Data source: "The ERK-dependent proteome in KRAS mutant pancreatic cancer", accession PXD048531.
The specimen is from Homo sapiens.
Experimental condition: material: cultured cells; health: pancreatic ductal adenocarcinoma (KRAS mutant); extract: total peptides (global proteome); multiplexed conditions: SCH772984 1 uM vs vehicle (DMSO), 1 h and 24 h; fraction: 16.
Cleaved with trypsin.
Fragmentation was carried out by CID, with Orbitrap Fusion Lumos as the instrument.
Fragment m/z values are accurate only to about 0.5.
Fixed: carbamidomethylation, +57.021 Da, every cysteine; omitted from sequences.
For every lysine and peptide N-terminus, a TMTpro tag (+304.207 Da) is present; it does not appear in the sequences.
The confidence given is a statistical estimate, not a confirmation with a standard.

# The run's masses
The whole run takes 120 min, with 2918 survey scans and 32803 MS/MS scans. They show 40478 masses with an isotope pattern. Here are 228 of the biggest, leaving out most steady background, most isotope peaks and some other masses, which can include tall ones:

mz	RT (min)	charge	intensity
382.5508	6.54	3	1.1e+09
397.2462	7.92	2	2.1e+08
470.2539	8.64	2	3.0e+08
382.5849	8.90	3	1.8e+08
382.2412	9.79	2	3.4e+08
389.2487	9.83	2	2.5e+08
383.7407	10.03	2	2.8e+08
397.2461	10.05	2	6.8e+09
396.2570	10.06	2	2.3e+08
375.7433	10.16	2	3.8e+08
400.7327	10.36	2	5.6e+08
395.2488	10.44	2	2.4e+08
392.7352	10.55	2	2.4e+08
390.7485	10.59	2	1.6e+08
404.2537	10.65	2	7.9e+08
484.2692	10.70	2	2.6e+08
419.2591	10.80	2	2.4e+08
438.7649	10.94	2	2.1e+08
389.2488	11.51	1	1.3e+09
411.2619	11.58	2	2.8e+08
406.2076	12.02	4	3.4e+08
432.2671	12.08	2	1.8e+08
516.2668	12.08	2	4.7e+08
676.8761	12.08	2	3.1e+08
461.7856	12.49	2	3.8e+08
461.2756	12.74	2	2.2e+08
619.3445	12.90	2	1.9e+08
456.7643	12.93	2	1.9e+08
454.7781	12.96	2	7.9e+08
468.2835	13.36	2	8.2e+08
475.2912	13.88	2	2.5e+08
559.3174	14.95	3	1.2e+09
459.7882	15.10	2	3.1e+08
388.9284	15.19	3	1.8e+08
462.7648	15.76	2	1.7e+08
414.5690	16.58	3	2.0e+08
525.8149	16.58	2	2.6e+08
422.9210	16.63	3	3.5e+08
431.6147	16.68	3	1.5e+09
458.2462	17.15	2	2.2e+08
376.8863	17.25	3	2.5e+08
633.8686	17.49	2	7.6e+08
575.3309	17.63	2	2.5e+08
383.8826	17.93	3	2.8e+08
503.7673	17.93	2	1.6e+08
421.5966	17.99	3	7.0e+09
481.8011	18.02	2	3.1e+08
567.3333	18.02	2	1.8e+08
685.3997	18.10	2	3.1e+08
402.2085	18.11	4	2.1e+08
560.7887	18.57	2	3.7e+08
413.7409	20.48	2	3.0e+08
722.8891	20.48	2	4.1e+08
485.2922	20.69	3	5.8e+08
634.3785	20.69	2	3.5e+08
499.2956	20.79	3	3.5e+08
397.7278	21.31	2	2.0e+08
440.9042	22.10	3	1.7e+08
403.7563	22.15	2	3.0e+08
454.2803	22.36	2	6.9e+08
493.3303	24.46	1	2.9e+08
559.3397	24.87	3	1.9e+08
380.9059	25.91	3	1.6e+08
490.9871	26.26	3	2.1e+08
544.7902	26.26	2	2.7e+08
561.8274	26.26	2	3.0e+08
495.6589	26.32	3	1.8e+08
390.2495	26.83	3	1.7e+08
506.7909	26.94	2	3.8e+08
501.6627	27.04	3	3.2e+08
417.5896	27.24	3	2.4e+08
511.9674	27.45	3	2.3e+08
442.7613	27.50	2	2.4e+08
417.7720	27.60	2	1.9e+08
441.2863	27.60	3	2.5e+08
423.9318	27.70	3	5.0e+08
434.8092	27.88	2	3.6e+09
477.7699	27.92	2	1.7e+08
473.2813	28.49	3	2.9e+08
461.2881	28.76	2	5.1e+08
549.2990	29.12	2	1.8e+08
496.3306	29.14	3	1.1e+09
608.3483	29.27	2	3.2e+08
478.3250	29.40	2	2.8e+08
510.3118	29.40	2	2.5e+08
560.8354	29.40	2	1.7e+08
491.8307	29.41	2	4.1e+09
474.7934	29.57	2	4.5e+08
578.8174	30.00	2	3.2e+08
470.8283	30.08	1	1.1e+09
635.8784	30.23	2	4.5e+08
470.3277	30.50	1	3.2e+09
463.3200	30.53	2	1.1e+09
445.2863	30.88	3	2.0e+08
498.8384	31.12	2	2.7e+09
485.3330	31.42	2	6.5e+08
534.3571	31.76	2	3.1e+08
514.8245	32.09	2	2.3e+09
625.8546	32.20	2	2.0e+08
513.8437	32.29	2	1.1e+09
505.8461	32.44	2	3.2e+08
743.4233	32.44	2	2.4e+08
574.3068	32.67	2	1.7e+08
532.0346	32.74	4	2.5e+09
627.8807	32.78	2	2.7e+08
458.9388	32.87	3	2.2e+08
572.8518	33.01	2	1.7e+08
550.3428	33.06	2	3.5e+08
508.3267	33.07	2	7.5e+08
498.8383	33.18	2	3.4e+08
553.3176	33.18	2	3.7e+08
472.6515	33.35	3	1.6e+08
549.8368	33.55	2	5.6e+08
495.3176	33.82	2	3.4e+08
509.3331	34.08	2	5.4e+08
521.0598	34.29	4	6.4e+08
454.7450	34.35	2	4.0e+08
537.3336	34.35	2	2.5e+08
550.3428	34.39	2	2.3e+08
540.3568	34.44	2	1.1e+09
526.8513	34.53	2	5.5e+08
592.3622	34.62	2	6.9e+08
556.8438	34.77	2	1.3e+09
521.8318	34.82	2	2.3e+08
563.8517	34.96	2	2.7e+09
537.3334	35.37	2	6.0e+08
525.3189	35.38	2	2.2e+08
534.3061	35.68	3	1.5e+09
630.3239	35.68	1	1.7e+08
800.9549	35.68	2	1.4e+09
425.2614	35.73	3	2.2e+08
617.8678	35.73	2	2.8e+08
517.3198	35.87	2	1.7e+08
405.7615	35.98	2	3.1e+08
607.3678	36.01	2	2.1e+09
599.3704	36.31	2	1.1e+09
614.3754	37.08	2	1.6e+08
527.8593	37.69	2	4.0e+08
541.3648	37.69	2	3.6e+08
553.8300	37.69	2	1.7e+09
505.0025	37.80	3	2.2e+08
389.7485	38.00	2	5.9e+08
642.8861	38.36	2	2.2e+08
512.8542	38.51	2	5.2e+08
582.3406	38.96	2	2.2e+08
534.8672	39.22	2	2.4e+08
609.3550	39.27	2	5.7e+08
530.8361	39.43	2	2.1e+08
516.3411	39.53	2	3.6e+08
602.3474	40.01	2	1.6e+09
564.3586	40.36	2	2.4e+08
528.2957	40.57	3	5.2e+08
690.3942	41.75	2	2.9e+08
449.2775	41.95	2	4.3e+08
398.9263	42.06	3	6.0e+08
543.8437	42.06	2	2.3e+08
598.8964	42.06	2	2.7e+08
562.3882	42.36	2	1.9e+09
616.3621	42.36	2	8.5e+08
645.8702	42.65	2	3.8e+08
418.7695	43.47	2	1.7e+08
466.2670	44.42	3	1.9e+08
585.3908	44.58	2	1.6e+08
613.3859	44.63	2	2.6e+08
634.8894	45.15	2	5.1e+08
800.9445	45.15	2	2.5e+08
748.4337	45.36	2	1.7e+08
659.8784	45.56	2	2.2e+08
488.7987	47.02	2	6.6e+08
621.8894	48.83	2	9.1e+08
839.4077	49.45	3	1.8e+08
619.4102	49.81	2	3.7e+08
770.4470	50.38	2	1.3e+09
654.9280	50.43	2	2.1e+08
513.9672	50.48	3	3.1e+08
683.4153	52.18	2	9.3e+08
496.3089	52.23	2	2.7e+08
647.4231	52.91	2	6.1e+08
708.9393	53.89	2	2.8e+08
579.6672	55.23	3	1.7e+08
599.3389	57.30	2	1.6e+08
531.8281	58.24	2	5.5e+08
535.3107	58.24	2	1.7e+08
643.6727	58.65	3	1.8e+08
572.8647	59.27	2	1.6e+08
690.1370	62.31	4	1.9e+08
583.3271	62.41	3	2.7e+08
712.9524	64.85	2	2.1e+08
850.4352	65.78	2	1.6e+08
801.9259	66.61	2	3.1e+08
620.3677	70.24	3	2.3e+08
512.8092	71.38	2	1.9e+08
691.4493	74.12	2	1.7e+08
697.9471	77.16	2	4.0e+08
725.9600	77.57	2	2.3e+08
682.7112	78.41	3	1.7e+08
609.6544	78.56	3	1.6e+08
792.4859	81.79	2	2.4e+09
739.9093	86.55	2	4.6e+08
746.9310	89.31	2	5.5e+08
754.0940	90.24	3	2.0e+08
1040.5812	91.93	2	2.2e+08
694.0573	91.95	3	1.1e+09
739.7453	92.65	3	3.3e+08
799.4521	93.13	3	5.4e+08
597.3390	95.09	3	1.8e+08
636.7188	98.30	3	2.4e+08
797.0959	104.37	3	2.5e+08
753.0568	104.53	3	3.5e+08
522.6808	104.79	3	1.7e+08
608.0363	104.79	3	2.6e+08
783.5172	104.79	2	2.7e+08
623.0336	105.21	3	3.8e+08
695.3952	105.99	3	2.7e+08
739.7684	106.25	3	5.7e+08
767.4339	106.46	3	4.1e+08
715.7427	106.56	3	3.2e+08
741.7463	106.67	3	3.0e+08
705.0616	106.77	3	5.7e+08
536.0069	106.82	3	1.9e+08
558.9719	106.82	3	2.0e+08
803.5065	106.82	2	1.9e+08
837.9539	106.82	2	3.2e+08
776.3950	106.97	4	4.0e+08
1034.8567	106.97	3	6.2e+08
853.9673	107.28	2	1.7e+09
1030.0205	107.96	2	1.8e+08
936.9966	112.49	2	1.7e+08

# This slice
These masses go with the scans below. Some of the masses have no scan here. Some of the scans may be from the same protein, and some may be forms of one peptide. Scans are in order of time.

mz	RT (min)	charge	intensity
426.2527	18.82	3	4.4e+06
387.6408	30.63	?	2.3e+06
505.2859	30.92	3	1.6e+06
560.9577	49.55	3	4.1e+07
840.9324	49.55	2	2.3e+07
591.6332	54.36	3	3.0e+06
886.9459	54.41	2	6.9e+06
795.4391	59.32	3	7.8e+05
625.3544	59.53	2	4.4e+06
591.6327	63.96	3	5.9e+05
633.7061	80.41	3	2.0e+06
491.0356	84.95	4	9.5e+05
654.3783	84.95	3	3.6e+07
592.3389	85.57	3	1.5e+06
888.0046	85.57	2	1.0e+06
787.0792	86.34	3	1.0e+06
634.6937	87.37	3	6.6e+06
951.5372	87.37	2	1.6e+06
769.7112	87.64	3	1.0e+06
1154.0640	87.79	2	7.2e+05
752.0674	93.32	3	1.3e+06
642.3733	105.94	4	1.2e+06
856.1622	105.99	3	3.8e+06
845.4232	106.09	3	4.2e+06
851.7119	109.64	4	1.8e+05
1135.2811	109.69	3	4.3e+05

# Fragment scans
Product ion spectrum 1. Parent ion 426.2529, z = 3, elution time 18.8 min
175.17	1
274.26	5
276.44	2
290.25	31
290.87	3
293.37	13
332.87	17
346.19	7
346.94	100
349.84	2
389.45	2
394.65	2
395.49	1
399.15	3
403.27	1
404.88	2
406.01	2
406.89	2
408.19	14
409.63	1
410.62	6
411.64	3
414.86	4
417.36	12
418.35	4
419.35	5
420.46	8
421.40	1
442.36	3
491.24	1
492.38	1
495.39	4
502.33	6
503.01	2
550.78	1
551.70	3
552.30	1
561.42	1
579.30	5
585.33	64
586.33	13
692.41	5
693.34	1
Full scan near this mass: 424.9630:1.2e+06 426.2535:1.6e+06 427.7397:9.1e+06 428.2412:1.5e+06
Marked peaks: 585.33 -> y5 | 293.37 -> y5++ | 442.36 -> b1 +H | 579.30 -> b2 +H | 692.41 -> b3 +I | 346.94 -> b3++ | 290.25 -> y2 or b2++ | 420.46 -> precursor-H2O+++ | 586.33 -> y5 M+1 | 693.34 -> b3 M+1
ID: HHIPVVDR
Confidence in the match: 99%
Source protein: Ribosome biogenesis protein BMS1 homolog (BMS1, Q14692)

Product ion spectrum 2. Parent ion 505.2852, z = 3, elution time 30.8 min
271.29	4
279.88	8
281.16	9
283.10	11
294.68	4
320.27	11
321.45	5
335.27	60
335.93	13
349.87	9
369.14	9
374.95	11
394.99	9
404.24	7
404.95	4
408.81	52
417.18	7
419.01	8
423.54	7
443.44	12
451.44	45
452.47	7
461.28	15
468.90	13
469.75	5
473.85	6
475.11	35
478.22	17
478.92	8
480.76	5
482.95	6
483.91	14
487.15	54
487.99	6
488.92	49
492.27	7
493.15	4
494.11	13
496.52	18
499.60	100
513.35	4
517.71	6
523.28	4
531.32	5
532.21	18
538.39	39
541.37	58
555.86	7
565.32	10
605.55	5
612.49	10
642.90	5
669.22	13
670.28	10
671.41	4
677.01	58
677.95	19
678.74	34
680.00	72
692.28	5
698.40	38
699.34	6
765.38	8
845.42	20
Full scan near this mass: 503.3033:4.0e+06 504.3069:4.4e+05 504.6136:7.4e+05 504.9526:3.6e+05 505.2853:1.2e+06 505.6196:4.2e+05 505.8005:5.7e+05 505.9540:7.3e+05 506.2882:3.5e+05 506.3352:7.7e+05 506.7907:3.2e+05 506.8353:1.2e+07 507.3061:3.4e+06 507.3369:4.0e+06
Marked peaks: 451.44 -> y1 +K | 538.39 -> y2 +S | 698.40 -> y3 +C | 349.87 -> y3++ | 845.42 -> y4 +F | 487.15 -> y5++ +Q | 555.86 -> y6++ +H | 404.24 -> b1 +V | 541.37 -> b2 +H | 271.29 -> b2++ | 335.27 -> b3++ +Q | 408.81 -> b4++ +F | 488.92 -> b5++ +C | 532.21 -> b6++ +S | 513.35 -> a2 | 499.60 -> precursor-H2O+++ | 452.47 -> y1 M+1 | 699.34 -> y3 M+1
ID: VHQFCSK
Confidence in the match: 98%
Source protein: Zinc finger MYM-type protein 2 (ZMYM2, Q9UBW7)

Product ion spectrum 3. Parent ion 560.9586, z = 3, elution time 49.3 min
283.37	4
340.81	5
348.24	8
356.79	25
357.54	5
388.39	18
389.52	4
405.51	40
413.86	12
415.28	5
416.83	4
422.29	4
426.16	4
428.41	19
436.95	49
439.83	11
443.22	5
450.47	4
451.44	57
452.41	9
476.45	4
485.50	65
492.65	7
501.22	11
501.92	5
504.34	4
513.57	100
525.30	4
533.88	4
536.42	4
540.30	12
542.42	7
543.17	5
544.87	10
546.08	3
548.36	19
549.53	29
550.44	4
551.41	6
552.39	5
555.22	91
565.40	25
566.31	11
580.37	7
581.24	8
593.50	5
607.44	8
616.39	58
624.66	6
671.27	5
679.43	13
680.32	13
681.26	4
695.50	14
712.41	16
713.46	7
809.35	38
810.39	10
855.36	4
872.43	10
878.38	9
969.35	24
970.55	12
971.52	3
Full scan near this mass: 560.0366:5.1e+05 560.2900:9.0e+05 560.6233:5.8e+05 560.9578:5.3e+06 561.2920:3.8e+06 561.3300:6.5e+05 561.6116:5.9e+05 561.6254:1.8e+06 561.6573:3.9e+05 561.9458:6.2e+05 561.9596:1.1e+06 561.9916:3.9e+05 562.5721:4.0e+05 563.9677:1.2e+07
Marked peaks: 451.44 -> y1 +K | 565.40 -> y2 +N | 712.41 -> y3 +F | 356.79 -> y3++ | 872.43 -> y4 +C | 436.95 -> y4++ | 501.22 -> y5++ +E | 581.24 -> b2 +EM[+15.9949] | 680.32 -> b3 +V | 809.35 -> b4 +E | 405.51 -> b4++ | 969.35 -> b5 +C | 485.50 -> b5++ | 548.36 -> y2-NH3 | 555.22 -> precursor-H2O+++ | 452.41 -> y1 M+1 | 566.31 -> y2 M+1 | 681.26 -> b3 M+1 | 713.46 -> y3 M+1 | 810.39 -> b4 M+1 | 970.55 -> b5 M+1
ID: EM[+15.9949]VECFNK
Confidence in the match: 99%
Source protein: Delta(3,5)-Delta(2,4)-dienoyl-CoA isomerase, mitochondrial (ECH1, Q13011)

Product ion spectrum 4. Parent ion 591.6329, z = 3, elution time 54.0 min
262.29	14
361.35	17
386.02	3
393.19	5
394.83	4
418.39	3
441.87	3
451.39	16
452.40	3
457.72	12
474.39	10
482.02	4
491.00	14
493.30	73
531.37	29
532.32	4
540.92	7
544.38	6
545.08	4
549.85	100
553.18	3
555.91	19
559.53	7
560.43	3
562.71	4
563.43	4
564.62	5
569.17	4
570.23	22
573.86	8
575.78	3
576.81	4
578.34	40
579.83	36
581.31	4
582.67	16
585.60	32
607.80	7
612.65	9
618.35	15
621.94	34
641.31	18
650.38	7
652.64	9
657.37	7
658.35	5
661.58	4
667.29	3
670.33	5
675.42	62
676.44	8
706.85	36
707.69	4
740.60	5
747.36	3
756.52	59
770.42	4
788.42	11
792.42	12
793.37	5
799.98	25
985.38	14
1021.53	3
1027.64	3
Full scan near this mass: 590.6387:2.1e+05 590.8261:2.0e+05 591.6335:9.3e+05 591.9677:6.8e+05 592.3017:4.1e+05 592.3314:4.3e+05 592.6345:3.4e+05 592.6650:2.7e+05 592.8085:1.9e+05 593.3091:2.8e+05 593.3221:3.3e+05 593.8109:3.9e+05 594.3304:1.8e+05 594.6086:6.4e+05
Marked peaks: 262.29 -> y2 +SR | 361.35 -> y3 +V | 474.39 -> y4 +L | 531.37 -> y5 +G | 618.35 -> y6 +S | 675.42 -> y7 +G | 788.42 -> y8 +L | 394.83 -> y8++ | 661.58 -> y13++ | 670.33 -> b3 +M[+15.9949]M[+15.9949]A | 457.72 -> b5++ +DE | 985.38 -> b6 +A | 493.30 -> b6++ | 549.85 -> b7++ +L | 578.34 -> b8++ +G | 621.94 -> b9++ +S | 650.38 -> b10++ +G | 706.85 -> b11++ +L | 756.52 -> b12++ +V | 799.98 -> b13++ +S | 581.31 -> b2-H2O | 641.31 -> b10-H2O++ | 585.60 -> precursor-H2O+++ | 532.32 -> y5 M+1 | 676.44 -> y7 M+1
ID: M[+15.9949]M[+15.9949]ADEALGSGLVSR
Confidence in the match: 99%
Source protein: Delta(3,5)-Delta(2,4)-dienoyl-CoA isomerase, mitochondrial (ECH1, Q13011)

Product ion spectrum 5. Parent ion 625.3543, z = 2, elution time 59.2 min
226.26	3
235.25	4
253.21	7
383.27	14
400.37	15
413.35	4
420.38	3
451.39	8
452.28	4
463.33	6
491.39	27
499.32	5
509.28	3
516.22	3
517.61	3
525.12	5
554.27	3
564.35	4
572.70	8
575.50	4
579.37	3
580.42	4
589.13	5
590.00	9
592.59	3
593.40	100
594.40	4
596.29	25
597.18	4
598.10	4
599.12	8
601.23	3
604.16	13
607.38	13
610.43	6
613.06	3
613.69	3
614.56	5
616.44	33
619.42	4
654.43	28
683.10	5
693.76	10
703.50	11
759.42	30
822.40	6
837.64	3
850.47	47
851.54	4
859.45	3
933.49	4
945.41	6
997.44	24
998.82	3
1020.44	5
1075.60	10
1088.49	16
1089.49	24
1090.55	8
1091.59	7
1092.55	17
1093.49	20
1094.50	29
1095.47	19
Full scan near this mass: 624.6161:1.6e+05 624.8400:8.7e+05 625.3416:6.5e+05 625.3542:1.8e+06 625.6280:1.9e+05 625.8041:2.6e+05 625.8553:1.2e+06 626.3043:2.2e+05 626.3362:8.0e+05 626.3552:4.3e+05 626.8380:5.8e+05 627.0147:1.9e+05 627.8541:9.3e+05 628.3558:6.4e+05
Marked peaks: 400.37 -> y3 +PQR | 499.32 -> y4 +V | 596.29 -> y5 +P | 759.42 -> y6 +Y | 491.39 -> b1 +W | 654.43 -> b2 +Y | 850.47 -> b4 +PV | 1075.60 -> b6 +PQ | 383.27 -> y3-NH3 | 579.37 -> y5-NH3 | 463.33 -> a1 | 616.44 -> precursor-H2O++ | 597.18 -> y5 M+1 | 851.54 -> b4 M+1
ID: WYPVPQR
Confidence in the match: 98%
Source protein: Polypeptide N-acetylgalactosaminyltransferase 1 (GALNT1, Q10472) (or a close relative)

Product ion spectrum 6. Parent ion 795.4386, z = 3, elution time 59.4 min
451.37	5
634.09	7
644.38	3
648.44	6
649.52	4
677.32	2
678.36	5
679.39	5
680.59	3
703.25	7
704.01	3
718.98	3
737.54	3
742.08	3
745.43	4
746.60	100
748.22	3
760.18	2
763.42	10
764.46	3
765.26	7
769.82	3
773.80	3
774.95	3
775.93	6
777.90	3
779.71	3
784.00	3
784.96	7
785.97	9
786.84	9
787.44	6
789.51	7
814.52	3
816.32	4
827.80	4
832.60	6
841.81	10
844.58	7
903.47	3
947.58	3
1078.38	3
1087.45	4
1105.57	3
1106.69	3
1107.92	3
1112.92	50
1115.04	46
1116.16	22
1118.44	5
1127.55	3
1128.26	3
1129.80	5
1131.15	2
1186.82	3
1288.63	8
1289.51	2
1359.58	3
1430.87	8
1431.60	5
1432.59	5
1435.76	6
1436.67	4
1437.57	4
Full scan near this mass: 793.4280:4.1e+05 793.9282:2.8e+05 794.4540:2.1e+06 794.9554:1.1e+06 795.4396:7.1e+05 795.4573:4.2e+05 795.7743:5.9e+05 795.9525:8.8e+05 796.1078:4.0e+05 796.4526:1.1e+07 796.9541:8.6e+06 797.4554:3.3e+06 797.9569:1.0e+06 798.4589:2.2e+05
Marked peaks: 703.25 -> y6 | 816.32 -> y7 +L | 903.47 -> y8 +S | 1118.44 -> y10 +SQ | 1359.58 -> y12 +LQ | 634.09 -> b9++ | 1105.57 -> b18++ | 841.81 -> b13++ or y15++
ID: GSRPPLILQSQSLPCSSPR
Confidence in the match: 90%
Source protein: Nipped-B-like protein (NIPBL, Q6KC79)

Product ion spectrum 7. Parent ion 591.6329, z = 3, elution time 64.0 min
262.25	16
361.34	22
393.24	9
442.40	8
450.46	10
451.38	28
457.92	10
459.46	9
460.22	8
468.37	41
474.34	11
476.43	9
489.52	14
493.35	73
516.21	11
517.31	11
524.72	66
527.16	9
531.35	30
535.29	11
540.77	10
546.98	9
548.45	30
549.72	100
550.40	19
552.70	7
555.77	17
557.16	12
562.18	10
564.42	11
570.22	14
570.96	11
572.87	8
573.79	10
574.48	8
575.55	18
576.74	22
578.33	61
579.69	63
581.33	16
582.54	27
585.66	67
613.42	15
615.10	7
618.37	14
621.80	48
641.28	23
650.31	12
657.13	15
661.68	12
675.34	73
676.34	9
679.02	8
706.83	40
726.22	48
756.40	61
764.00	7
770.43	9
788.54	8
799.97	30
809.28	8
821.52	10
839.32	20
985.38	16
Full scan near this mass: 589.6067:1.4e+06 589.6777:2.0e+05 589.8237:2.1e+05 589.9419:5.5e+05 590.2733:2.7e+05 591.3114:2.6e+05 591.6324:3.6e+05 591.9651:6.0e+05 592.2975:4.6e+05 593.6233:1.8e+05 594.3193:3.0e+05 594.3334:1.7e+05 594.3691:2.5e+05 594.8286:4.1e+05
The same precursor as scan 4, but 10 min later. The peaks in common include scan 4's y2, y3, y4, y5, y6, y7, y8 and y13++.
Marked peaks: 262.25 -> y2 +SR | 361.34 -> y3 +V | 474.34 -> y4 +L | 531.35 -> y5 +G | 618.37 -> y6 +S | 675.34 -> y7 +G | 788.54 -> y8 +L | 552.70 -> y11++ +DEA | 661.68 -> y13++ +M[+15.9949]A | 985.38 -> b6 | 549.72 -> b7++ +L | 578.33 -> b8++ +G | 621.80 -> b9++ +S | 650.31 -> b10++ +G | 706.83 -> b11++ +L | 756.40 -> b12++ +V | 799.97 -> b13++ +S | 581.33 -> b2-H2O | 585.66 -> precursor-H2O+++ | 676.34 -> y7 M+1
ID: M[+15.9949]M[+15.9949]ADEALGSGLVSR
Confidence in the match: 99%
Source protein: Delta(3,5)-Delta(2,4)-dienoyl-CoA isomerase, mitochondrial (ECH1, Q13011)

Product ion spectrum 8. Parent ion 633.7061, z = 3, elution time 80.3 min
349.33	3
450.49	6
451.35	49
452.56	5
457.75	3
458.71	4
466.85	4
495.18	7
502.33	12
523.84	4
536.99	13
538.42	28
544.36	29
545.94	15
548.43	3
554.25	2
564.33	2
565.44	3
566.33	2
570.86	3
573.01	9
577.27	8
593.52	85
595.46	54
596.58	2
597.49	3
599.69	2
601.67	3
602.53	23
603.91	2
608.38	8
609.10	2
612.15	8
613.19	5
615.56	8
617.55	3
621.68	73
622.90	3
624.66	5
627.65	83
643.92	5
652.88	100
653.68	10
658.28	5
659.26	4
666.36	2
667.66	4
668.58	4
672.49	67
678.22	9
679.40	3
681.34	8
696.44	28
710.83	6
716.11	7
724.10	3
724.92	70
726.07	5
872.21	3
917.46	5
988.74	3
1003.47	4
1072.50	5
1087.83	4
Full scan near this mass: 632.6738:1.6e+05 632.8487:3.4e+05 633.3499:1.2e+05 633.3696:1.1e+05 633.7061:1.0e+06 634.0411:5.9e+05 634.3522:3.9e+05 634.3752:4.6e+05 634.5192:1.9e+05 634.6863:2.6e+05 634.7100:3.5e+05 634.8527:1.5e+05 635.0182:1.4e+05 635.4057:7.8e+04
Marked peaks: 451.35 -> y1 +K | 538.42 -> y2 +S | 595.46 -> y3 +G | 696.44 -> y4 +T | 466.85 -> b6++ | 502.33 -> b7++ +A | 545.94 -> b8++ +S | 602.53 -> b9++ +L | 652.88 -> b10++ +T | 681.34 -> b11++ +G | 724.92 -> b12++ +S | 536.99 -> b8-H2O++ | 593.52 -> b9-H2O++ | 672.49 -> b11-H2O++ | 627.65 -> precursor-H2O+++ | 596.58 -> y3 M+1
ID: QILDSAASLTGSK
Confidence in the match: 99%
Source protein: Proliferation marker protein Ki-67 (MKI67, P46013)

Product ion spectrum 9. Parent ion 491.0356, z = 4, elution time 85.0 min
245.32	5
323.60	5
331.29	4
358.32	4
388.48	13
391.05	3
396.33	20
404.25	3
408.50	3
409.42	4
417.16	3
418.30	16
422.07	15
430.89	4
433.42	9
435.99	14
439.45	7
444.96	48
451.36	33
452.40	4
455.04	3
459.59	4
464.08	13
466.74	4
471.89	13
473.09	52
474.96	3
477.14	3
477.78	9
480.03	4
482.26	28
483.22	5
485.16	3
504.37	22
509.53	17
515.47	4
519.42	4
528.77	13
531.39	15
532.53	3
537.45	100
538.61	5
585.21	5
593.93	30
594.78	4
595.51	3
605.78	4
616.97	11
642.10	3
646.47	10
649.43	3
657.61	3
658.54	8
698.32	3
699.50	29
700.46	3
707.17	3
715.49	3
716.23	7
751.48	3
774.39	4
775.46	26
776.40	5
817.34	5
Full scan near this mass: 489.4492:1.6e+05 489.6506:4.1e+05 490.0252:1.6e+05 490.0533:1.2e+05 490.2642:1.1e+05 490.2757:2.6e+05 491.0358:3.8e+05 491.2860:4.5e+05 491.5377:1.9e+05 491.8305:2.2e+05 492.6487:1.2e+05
Marked peaks: 451.36 -> y1 +K | 473.09 -> y5++ | 537.45 -> y6++ +E | 593.93 -> y7++ +I | 396.33 -> y7+++ | 658.54 -> y8++ +E | 477.78 -> y9+++ +D | 418.30 -> b1 +I | 531.39 -> b2 +L | 646.47 -> b3 +D | 775.46 -> b4 +E | 388.48 -> b4++ | 444.96 -> b5++ +I | 509.53 -> b6++ +E | 699.50 -> b9++ +EHN | 435.99 -> b5-H2O++ | 452.40 -> y1 M+1 | 532.53 -> b2 M+1 | 776.40 -> b4 M+1
ID: ILDEIEEHNIK
Confidence in the match: 99%
Source protein: Septin-2 (SEPTIN2, Q15019)

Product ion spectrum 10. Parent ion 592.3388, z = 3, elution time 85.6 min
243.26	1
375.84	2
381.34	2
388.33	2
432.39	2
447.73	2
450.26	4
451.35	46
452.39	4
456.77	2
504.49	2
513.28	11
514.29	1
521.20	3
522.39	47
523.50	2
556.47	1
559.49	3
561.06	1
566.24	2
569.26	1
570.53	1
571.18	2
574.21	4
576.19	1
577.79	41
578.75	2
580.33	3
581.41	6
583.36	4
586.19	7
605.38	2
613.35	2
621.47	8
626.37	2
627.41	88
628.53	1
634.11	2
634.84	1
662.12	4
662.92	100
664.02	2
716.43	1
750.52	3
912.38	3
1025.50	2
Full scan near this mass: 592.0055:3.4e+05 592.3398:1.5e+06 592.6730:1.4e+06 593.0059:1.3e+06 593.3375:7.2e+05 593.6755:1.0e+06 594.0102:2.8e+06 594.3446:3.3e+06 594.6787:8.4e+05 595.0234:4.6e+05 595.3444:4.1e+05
Marked peaks: 451.35 -> y1 +K | 522.39 -> y2 +A | 621.47 -> y3 +V | 750.52 -> y4 +E | 912.38 -> b6 | 456.77 -> b6++ | 513.28 -> b7++ +L | 577.79 -> b8++ +E | 627.41 -> b9++ +V | 662.92 -> b10++ +A | 559.49 -> y8-H2O++ | 447.73 -> b6-H2O++ | 452.39 -> y1 M+1 | 523.50 -> y2 M+1
ID: GMFNSALEVAK
Confidence in the match: 99%
Source protein: Ribosome biogenesis protein BMS1 homolog (BMS1, Q14692)

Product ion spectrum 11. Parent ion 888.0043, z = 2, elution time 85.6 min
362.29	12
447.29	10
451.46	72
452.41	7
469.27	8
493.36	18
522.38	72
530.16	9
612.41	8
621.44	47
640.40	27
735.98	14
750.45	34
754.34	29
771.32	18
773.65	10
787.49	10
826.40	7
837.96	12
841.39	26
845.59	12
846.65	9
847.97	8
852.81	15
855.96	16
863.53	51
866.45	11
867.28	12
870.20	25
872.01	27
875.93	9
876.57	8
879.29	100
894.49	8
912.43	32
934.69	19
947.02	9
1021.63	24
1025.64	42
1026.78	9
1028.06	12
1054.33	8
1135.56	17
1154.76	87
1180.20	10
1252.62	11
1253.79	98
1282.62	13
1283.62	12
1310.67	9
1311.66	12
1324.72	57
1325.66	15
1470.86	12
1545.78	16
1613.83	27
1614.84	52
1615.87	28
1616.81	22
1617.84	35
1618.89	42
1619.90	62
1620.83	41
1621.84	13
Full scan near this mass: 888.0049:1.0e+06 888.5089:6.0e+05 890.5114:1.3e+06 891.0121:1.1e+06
The same neutral mass as scan 10, at another charge and at about the same time. Recurring here: that scan's b6, y1, y2, y3 and y4.
Marked peaks: 451.46 -> y1 +K | 522.38 -> y2 +A | 621.44 -> y3 +V | 750.45 -> y4 +E | 863.53 -> y5 +L | 934.69 -> y6 +A | 1021.63 -> y7 +S | 1135.56 -> y8 +N | 1282.62 -> y9 +F | 362.29 -> b1 +G | 493.36 -> b2 +M | 640.40 -> b3 +F | 754.34 -> b4 +N | 841.39 -> b5 +S | 912.43 -> b6 +A | 1025.64 -> b7 +L | 1154.76 -> b8 +E | 1253.79 -> b9 +V | 1324.72 -> b10 +A | 845.59 -> y5-H2O | 894.49 -> b6-H2O | 612.41 -> a3 | 879.29 -> precursor-H2O++ | 452.41 -> y1 M+1 | 1026.78 -> b7 M+1 | 1283.62 -> y9 M+1 | 1325.66 -> b10 M+1
ID: GMFNSALEVAK
Confidence in the match: 99%
Source protein: Ribosome biogenesis protein BMS1 homolog (BMS1, Q14692)

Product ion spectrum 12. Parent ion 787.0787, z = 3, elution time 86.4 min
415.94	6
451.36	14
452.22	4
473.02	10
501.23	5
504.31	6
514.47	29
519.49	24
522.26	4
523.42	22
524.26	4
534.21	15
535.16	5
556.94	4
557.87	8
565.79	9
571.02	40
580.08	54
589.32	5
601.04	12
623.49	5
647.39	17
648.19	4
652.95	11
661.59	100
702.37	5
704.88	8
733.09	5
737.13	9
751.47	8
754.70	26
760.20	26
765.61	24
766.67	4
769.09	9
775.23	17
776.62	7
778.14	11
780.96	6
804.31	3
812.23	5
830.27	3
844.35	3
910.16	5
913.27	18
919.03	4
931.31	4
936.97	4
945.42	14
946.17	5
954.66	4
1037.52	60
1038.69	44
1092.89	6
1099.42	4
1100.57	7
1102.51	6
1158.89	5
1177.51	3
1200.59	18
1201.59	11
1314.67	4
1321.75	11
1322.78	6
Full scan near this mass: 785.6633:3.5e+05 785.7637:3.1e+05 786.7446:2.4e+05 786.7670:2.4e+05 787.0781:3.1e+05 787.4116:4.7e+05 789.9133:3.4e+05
Marked peaks: 534.21 -> y4 | 1037.52 -> y8 | 519.49 -> y8++ | 1200.59 -> y9 +Y | 601.04 -> y9++ | 589.32 -> b2 +FH | 702.37 -> b3 +L | 415.94 -> b4++ +Q | 473.02 -> b5++ +N | 523.42 -> b6++ +T | 580.08 -> b7++ +L | 1321.75 -> b8 +Y | 661.59 -> b8++ | 913.27 -> b12++ | 535.16 -> y4 M+1 | 1038.69 -> y8 M+1 | 1201.59 -> y9 M+1 | 1322.78 -> b8 M+1
ID: FHLQNTLYPQYDPVYR isolated at M+1
Confidence in the match: 98%
Source protein: Nipped-B-like protein (NIPBL, Q6KC79)

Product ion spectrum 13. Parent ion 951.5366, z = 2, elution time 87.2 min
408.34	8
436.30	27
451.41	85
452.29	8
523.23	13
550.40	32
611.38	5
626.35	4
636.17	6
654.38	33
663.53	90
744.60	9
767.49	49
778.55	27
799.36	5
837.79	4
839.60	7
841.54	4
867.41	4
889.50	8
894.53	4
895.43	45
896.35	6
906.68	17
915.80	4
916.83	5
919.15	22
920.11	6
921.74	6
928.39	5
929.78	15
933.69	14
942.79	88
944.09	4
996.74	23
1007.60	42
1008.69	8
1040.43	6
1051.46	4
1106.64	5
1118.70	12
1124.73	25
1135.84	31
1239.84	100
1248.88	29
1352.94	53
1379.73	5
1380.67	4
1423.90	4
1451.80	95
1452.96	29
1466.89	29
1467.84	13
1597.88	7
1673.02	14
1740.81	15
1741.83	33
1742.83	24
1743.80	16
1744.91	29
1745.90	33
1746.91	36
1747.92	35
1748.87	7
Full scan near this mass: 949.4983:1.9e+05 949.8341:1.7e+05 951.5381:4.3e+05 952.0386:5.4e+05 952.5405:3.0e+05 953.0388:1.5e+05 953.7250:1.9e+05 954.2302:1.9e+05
Marked peaks: 451.41 -> y1 +K | 550.40 -> y2 +V | 663.53 -> y3 +L | 778.55 -> y4 +D | 906.68 -> y5 +Q | 1007.60 -> y6 +T | 1135.84 -> y7 +Q | 1248.88 -> y8 +L | 1379.73 -> y9 +M | 1466.89 -> y10 +S | 436.30 -> b1 +M | 523.23 -> b2 +S | 654.38 -> b3 +M | 767.49 -> b4 +L | 895.43 -> b5 +Q | 996.74 -> b6 +T | 1124.73 -> b7 +Q | 1239.84 -> b8 +D | 1352.94 -> b9 +L | 1451.80 -> b10 +V | 889.50 -> y5-NH3 | 1118.70 -> y7-NH3 | 1106.64 -> b7-H2O | 408.34 -> a1 | 626.35 -> a3 | 1423.90 -> a10 | 942.79 -> precursor-H2O++ | 452.29 -> y1 M+1 | 896.35 -> b5 M+1 | 1008.69 -> y6 M+1 | 1380.67 -> y9 M+1 | 1452.96 -> b10 M+1 | 1467.84 -> y10 M+1
ID: MSMLQTQDLVK
Confidence in the match: 99%
Source protein: Delta(3,5)-Delta(2,4)-dienoyl-CoA isomerase, mitochondrial (ECH1, Q13011)

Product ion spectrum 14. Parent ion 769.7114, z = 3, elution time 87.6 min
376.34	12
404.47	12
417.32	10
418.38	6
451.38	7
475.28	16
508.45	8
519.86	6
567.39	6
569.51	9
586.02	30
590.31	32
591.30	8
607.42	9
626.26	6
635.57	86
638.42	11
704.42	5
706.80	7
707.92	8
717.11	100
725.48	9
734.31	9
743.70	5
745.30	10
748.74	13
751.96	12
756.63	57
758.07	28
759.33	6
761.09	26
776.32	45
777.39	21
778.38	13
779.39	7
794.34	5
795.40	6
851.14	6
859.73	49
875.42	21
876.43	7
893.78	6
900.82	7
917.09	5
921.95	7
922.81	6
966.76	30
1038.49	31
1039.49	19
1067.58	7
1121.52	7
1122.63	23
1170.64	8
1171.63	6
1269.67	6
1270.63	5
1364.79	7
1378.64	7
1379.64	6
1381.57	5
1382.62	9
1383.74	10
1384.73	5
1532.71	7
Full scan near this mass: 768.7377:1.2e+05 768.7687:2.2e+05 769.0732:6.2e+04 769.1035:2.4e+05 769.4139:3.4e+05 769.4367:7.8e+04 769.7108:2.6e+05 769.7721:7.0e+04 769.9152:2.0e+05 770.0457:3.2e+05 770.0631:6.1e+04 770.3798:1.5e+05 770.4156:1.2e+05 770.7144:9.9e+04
Marked peaks: 475.28 -> y4 | 590.31 -> y5 +D | 776.32 -> y6 +W | 875.42 -> y7 +V | 1038.49 -> y8 +Y | 519.86 -> y8++ | 569.51 -> y9++ +V | 748.74 -> y13++ | 567.39 -> b2 +VY | 638.42 -> b3 +A | 725.48 -> b4 +S | 1170.64 -> b9 | 586.02 -> b9++ | 1269.67 -> b10 +V | 635.57 -> b10++ | 717.11 -> b11++ +Y | 859.73 -> b13++ +VW | 917.09 -> b14++ +D | 966.76 -> b15++ +V | 759.33 -> y6-NH3 | 707.92 -> b11-H2O++ | 376.34 -> a1 or y3 | 591.30 -> y5 M+1 | 777.39 -> y6 M+1 | 876.43 -> y7 M+1 | 1039.49 -> y8 M+1 | 1171.63 -> b9 M+1 | 1270.63 -> b10 M+1
ID: VYASSGDGEVYVWDVNSR
Confidence in the match: 99%
Source protein: U3 small nucleolar RNA-associated protein 18 homolog (UTP18, Q9Y5J1)

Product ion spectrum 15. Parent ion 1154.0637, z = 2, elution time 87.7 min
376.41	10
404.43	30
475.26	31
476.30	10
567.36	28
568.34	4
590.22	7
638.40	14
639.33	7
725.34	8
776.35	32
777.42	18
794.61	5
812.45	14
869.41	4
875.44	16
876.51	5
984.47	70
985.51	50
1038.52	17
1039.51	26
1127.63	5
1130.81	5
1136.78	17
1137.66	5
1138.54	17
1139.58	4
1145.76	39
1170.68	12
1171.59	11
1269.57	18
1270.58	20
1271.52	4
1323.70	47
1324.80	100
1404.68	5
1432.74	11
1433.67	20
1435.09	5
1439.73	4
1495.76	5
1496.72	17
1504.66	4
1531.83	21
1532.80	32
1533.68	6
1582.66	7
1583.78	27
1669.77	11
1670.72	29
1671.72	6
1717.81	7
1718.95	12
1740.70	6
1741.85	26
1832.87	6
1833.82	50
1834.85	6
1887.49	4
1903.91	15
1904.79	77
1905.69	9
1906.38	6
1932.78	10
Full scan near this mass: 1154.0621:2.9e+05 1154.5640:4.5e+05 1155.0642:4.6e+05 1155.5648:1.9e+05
The same neutral mass as scan 14, in a different charge state and at about the same time. Recurring here: scan 14's b4, b9, b10, y4, y5, y6, y7 and y8.
Marked peaks: 475.26 -> y4 | 590.22 -> y5 +D | 776.35 -> y6 +W | 875.44 -> y7 +V | 1038.52 -> y8 +Y | 1323.70 -> y11 +GEV | 1495.76 -> y13 +GD | 1582.66 -> y14 +S | 1669.77 -> y15 +S | 1740.70 -> y16 +A | 1903.91 -> y17 +Y | 404.43 -> b1 +V | 567.36 -> b2 +Y | 638.40 -> b3 +A | 725.34 -> b4 +S | 812.45 -> b5 +S | 869.41 -> b6 +G | 984.47 -> b7 +D | 1170.68 -> b9 +GE | 1269.57 -> b10 +V | 1432.74 -> b11 +Y | 1531.83 -> b12 +V | 1717.81 -> b13 +W | 1832.87 -> b14 +D | 794.61 -> b5-H2O | 1404.68 -> a11 | 376.41 -> a1 or y3 | 476.30 -> y4 M+1 | 568.34 -> b2 M+1 | 639.33 -> b3 M+1 | 777.42 -> y6 M+1 | 876.51 -> y7 M+1 | 985.51 -> b7 M+1
ID: VYASSGDGEVYVWDVNSR
Confidence in the match: 99%
Source protein: U3 small nucleolar RNA-associated protein 18 homolog (UTP18, Q9Y5J1)

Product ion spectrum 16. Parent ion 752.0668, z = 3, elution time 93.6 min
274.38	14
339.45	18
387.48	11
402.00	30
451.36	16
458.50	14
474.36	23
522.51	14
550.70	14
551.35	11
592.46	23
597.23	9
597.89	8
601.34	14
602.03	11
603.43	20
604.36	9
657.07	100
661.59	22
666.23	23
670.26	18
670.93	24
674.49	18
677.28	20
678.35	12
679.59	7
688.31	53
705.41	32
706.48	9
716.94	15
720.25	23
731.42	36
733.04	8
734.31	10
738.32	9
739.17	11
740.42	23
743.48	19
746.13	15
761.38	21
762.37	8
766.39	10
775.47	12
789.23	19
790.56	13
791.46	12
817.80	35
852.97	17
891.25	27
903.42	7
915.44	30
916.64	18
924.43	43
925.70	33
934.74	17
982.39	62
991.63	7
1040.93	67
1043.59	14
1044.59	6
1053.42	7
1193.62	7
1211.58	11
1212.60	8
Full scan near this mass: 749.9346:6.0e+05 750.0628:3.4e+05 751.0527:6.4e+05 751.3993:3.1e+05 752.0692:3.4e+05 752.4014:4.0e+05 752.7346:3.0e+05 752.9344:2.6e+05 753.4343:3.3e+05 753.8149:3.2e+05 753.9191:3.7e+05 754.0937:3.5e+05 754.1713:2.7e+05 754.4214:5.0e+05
Marked peaks: 474.36 -> y4 | 603.43 -> y5 +E | 674.49 -> y6 +A | 761.38 -> y7 +S | 924.43 -> y8 +Y | 1053.42 -> y9 +E | 1211.58 -> y11 +GT | 670.26 -> y12++ +Q | 775.47 -> y14++ +PI | 705.41 -> b4 | 915.44 -> b6 +PI | 1043.59 -> b7 +Q | 601.34 -> b9++ +GT | 891.25 -> b14++ | 934.74 -> b15++ +S | 1040.93 -> b17++ +LV | 1193.62 -> y11-H2O | 766.39 -> y14-H2O++ | 592.46 -> b9-H2O++ | 657.07 -> b10-H2O++ | 738.32 -> b11-H2O++ | 925.70 -> b15-H2O++ | 746.13 -> precursor-H2O+++ | 604.36 -> y5 M+1 | 706.48 -> b4 M+1 | 762.37 -> y7 M+1 | 1044.59 -> b7 M+1 | 1212.60 -> y11 M+1
ID: ALTDPIQGTEYSAESLVR
Confidence in the match: 99%
Source protein: Mucosa-associated lymphoid tissue lymphoma translocation protein 1 (MALT1, Q9UDY8)

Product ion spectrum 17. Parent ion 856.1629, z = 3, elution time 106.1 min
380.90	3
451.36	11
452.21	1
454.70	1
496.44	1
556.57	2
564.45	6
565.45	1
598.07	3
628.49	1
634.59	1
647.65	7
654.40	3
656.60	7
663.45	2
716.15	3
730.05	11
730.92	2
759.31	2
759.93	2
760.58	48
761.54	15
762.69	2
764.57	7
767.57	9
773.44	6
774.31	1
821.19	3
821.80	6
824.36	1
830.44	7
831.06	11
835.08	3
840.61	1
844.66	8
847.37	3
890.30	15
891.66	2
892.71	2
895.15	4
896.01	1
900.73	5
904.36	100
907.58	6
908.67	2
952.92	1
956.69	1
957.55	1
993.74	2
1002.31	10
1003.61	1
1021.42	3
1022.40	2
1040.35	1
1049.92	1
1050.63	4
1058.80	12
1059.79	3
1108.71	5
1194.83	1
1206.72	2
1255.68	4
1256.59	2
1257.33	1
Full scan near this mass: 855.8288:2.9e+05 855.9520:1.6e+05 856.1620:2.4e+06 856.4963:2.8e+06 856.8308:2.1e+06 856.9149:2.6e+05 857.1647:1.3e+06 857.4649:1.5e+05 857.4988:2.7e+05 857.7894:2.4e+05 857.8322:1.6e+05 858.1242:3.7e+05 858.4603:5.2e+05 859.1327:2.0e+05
Marked peaks: 451.36 -> y1 +K | 564.45 -> y2 +I | 760.58 -> y4 +PV | 380.90 -> y4++ | 907.58 -> y5 +F | 1108.71 -> y7 +SN | 1255.68 -> y8 +F | 900.73 -> y13++ | 654.40 -> b3 +LVH | 767.57 -> b4 +L | 656.60 -> b9++ | 730.05 -> b10++ +F | 773.44 -> b11++ +S | 830.44 -> b12++ +N | 904.36 -> b13++ +F | 1002.31 -> b15++ +PV | 1058.80 -> b16++ +I | 891.66 -> y13-H2O++ | 764.57 -> b11-H2O++ | 895.15 -> b13-H2O++ | 452.21 -> y1 M+1 | 565.45 -> y2 M+1 | 761.54 -> y4 M+1 | 908.67 -> y5 M+1 | 1256.59 -> y8 M+1
ID: LVHLPSCTVFSNFPVIK
Confidence in the match: 99%
Source protein: U3 small nucleolar RNA-associated protein 18 homolog (UTP18, Q9Y5J1)

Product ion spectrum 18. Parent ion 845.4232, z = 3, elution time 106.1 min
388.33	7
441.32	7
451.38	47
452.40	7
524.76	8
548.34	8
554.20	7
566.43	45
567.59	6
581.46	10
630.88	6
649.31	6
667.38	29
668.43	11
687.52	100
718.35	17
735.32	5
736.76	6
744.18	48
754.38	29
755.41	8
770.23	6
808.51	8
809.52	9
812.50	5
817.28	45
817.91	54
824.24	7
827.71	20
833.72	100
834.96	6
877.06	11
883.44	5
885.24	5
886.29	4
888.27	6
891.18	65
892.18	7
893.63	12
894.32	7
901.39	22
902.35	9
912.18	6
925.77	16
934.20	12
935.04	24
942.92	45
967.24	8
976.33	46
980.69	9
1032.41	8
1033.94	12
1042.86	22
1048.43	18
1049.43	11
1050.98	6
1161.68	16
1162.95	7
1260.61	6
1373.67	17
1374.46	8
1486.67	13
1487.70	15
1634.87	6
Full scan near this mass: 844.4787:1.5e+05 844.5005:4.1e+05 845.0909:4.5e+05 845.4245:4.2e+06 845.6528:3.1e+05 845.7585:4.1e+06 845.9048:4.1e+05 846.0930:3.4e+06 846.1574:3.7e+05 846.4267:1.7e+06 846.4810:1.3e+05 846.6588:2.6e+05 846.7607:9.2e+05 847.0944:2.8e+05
Marked peaks: 451.38 -> y1 +K | 566.43 -> y2 +D | 667.38 -> y3 +T | 754.38 -> y4 +S | 901.39 -> y5 +F | 1048.43 -> y6 +M[+15.9949] | 524.76 -> y6++ | 1161.68 -> y7 +I | 581.46 -> y7++ | 770.23 -> b4 | 885.24 -> b5 +D | 1032.41 -> b6 +F | 1260.61 -> b9 +GGN | 630.88 -> b9++ | 1373.67 -> b10 +I | 687.52 -> b10++ | 1486.67 -> b11 +I | 744.18 -> b11++ | 817.28 -> b12++ +M[+15.9949] | 891.18 -> b13++ +F | 934.20 -> b14++ +S | 1042.86 -> b16++ +TD | 649.31 -> y3-H2O | 808.51 -> b12-H2O++ | 925.77 -> b14-H2O++ | 976.33 -> b15-H2O++ or y15-H2O++ | 1033.94 -> b16-H2O++ or b16-NH3++ | 452.40 -> y1 M+1 | 567.59 -> y2 M+1 | 668.43 -> y3 M+1 | 755.41 -> y4 M+1 | 902.35 -> y5 M+1 | 1049.43 -> y6 M+1 | 1487.70 -> b11 M+1
ID: TCGFDFGGNIIM[+15.9949]FSTDK
Confidence in the match: 99%
Source protein: Eukaryotic translation initiation factor 3 subunit I (EIF3I, Q13347)

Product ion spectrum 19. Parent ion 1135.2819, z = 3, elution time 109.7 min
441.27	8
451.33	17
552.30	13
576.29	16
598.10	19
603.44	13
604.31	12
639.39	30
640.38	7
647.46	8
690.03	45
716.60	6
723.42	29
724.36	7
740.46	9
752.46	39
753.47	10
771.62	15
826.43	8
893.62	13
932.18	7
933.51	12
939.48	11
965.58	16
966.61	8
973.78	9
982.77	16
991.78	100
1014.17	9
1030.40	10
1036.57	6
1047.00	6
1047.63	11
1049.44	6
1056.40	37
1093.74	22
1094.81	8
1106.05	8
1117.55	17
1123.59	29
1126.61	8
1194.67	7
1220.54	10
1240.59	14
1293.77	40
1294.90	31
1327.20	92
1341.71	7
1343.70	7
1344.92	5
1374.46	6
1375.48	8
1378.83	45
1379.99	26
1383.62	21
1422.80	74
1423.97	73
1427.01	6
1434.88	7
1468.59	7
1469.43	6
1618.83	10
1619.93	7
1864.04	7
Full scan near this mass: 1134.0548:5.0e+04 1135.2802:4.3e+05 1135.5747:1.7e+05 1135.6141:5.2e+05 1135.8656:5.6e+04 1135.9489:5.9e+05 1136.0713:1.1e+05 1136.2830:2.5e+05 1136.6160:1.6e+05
Marked peaks: 451.33 -> y1 +K | 552.30 -> y2 +T | 639.39 -> y3 +S | 752.46 -> y4 +L | 965.58 -> y6 +NV | 1036.57 -> y7 +A | 1093.74 -> y8 +G | 1378.83 -> y11 +PTS | 690.03 -> y11++ | 771.62 -> y12++ +Y | 893.62 -> y14++ +ED | 991.78 -> y16++ +PV | 1056.40 -> y17++ +E | 1106.05 -> y18++ +V | 576.29 -> b3 +TGI | 723.42 -> b4 +F | 933.51 -> b6 +PL | 1047.63 -> b7 +N | 1194.67 -> b8 +F | 598.10 -> b8++ | 1293.77 -> b9 +V | 647.46 -> b9++ | 1422.80 -> b10 +E | 1618.83 -> b12 +PV | 932.18 -> b14++ +ED | 1220.54 -> b20++ | 1383.62 -> b23++ +NVL | 1427.01 -> b24++ +S | 1047.00 -> y17-H2O++ | 1374.46 -> b23-H2O++ | 640.38 -> y3 M+1 | 724.36 -> b4 M+1 | 753.47 -> y4 M+1 | 966.61 -> y6 M+1 | 1094.81 -> y8 M+1 | 1294.90 -> b9 M+1 | 1379.99 -> y11 M+1 | 1423.97 -> b10 M+1 | 1619.93 -> b12 M+1
ID: TGIFPLNFVEPVEDYPTSGANVLSTK
Confidence in the match: 99%
Source protein: SH3 domain-containing protein 19 (SH3D19, Q5HYK7)

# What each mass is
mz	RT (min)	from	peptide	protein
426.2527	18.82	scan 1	HHIPVVDR	BMS1
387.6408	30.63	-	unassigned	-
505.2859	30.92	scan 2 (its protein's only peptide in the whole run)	VHQFCSK	ZMYM2 (rests on one peptide)
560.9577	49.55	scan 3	EM[+15.9949]VECFNK	ECH1
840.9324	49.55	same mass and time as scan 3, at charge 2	EM[+15.9949]VECFNK	ECH1
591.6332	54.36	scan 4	M[+15.9949]M[+15.9949]ADEALGSGLVSR	ECH1
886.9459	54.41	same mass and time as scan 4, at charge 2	M[+15.9949]M[+15.9949]ADEALGSGLVSR	ECH1
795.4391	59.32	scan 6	GSRPPLILQSQSLPCSSPR	NIPBL
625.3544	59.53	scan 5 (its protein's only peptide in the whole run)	WYPVPQR	GALNT1 (or a close relative) (rests on one peptide)
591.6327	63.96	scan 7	M[+15.9949]M[+15.9949]ADEALGSGLVSR	ECH1
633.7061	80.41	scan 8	QILDSAASLTGSK	MKI67
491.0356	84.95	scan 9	ILDEIEEHNIK	SEPTIN2
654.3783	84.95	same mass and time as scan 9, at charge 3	ILDEIEEHNIK	SEPTIN2
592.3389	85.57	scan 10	GMFNSALEVAK	BMS1
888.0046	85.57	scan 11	GMFNSALEVAK	BMS1
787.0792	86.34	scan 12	FHLQNTLYPQYDPVYR isolated at M+1	NIPBL
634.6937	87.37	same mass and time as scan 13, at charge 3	MSMLQTQDLVK	ECH1
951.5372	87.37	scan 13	MSMLQTQDLVK	ECH1
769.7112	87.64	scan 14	VYASSGDGEVYVWDVNSR	UTP18
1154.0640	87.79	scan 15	VYASSGDGEVYVWDVNSR	UTP18
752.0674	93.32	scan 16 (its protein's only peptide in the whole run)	ALTDPIQGTEYSAESLVR	MALT1 (rests on one peptide)
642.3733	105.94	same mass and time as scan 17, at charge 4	LVHLPSCTVFSNFPVIK	UTP18
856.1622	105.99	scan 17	LVHLPSCTVFSNFPVIK	UTP18
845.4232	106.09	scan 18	TCGFDFGGNIIM[+15.9949]FSTDK	EIF3I
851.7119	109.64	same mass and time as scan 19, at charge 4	TGIFPLNFVEPVEDYPTSGANVLSTK	SH3D19
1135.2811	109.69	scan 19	TGIFPLNFVEPVEDYPTSGANVLSTK	SH3D19

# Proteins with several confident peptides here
- Scans 1, 10 and 11: 2 peptides of Ribosome biogenesis protein BMS1 homolog (BMS1, Q14692). These scans cover residues 68-75 and 1045-1055 of its 1282 residues.
- Scans 3, 4, 7 and 13: 3 peptides of Delta(3,5)-Delta(2,4)-dienoyl-CoA isomerase, mitochondrial (ECH1, Q13011). These scans cover residues 88-95, 232-245 and 299-309 of its 328 residues.
- Scans 6 and 12: 2 peptides of Nipped-B-like protein (NIPBL, Q6KC79). These scans cover residues 290-308 and 1342-1357 of its 2804 residues.
- Scans 14, 15 and 17: 2 peptides of U3 small nucleolar RNA-associated protein 18 homolog (UTP18, Q9Y5J1). These scans cover residues 397-414 and 501-517 of its 556 residues.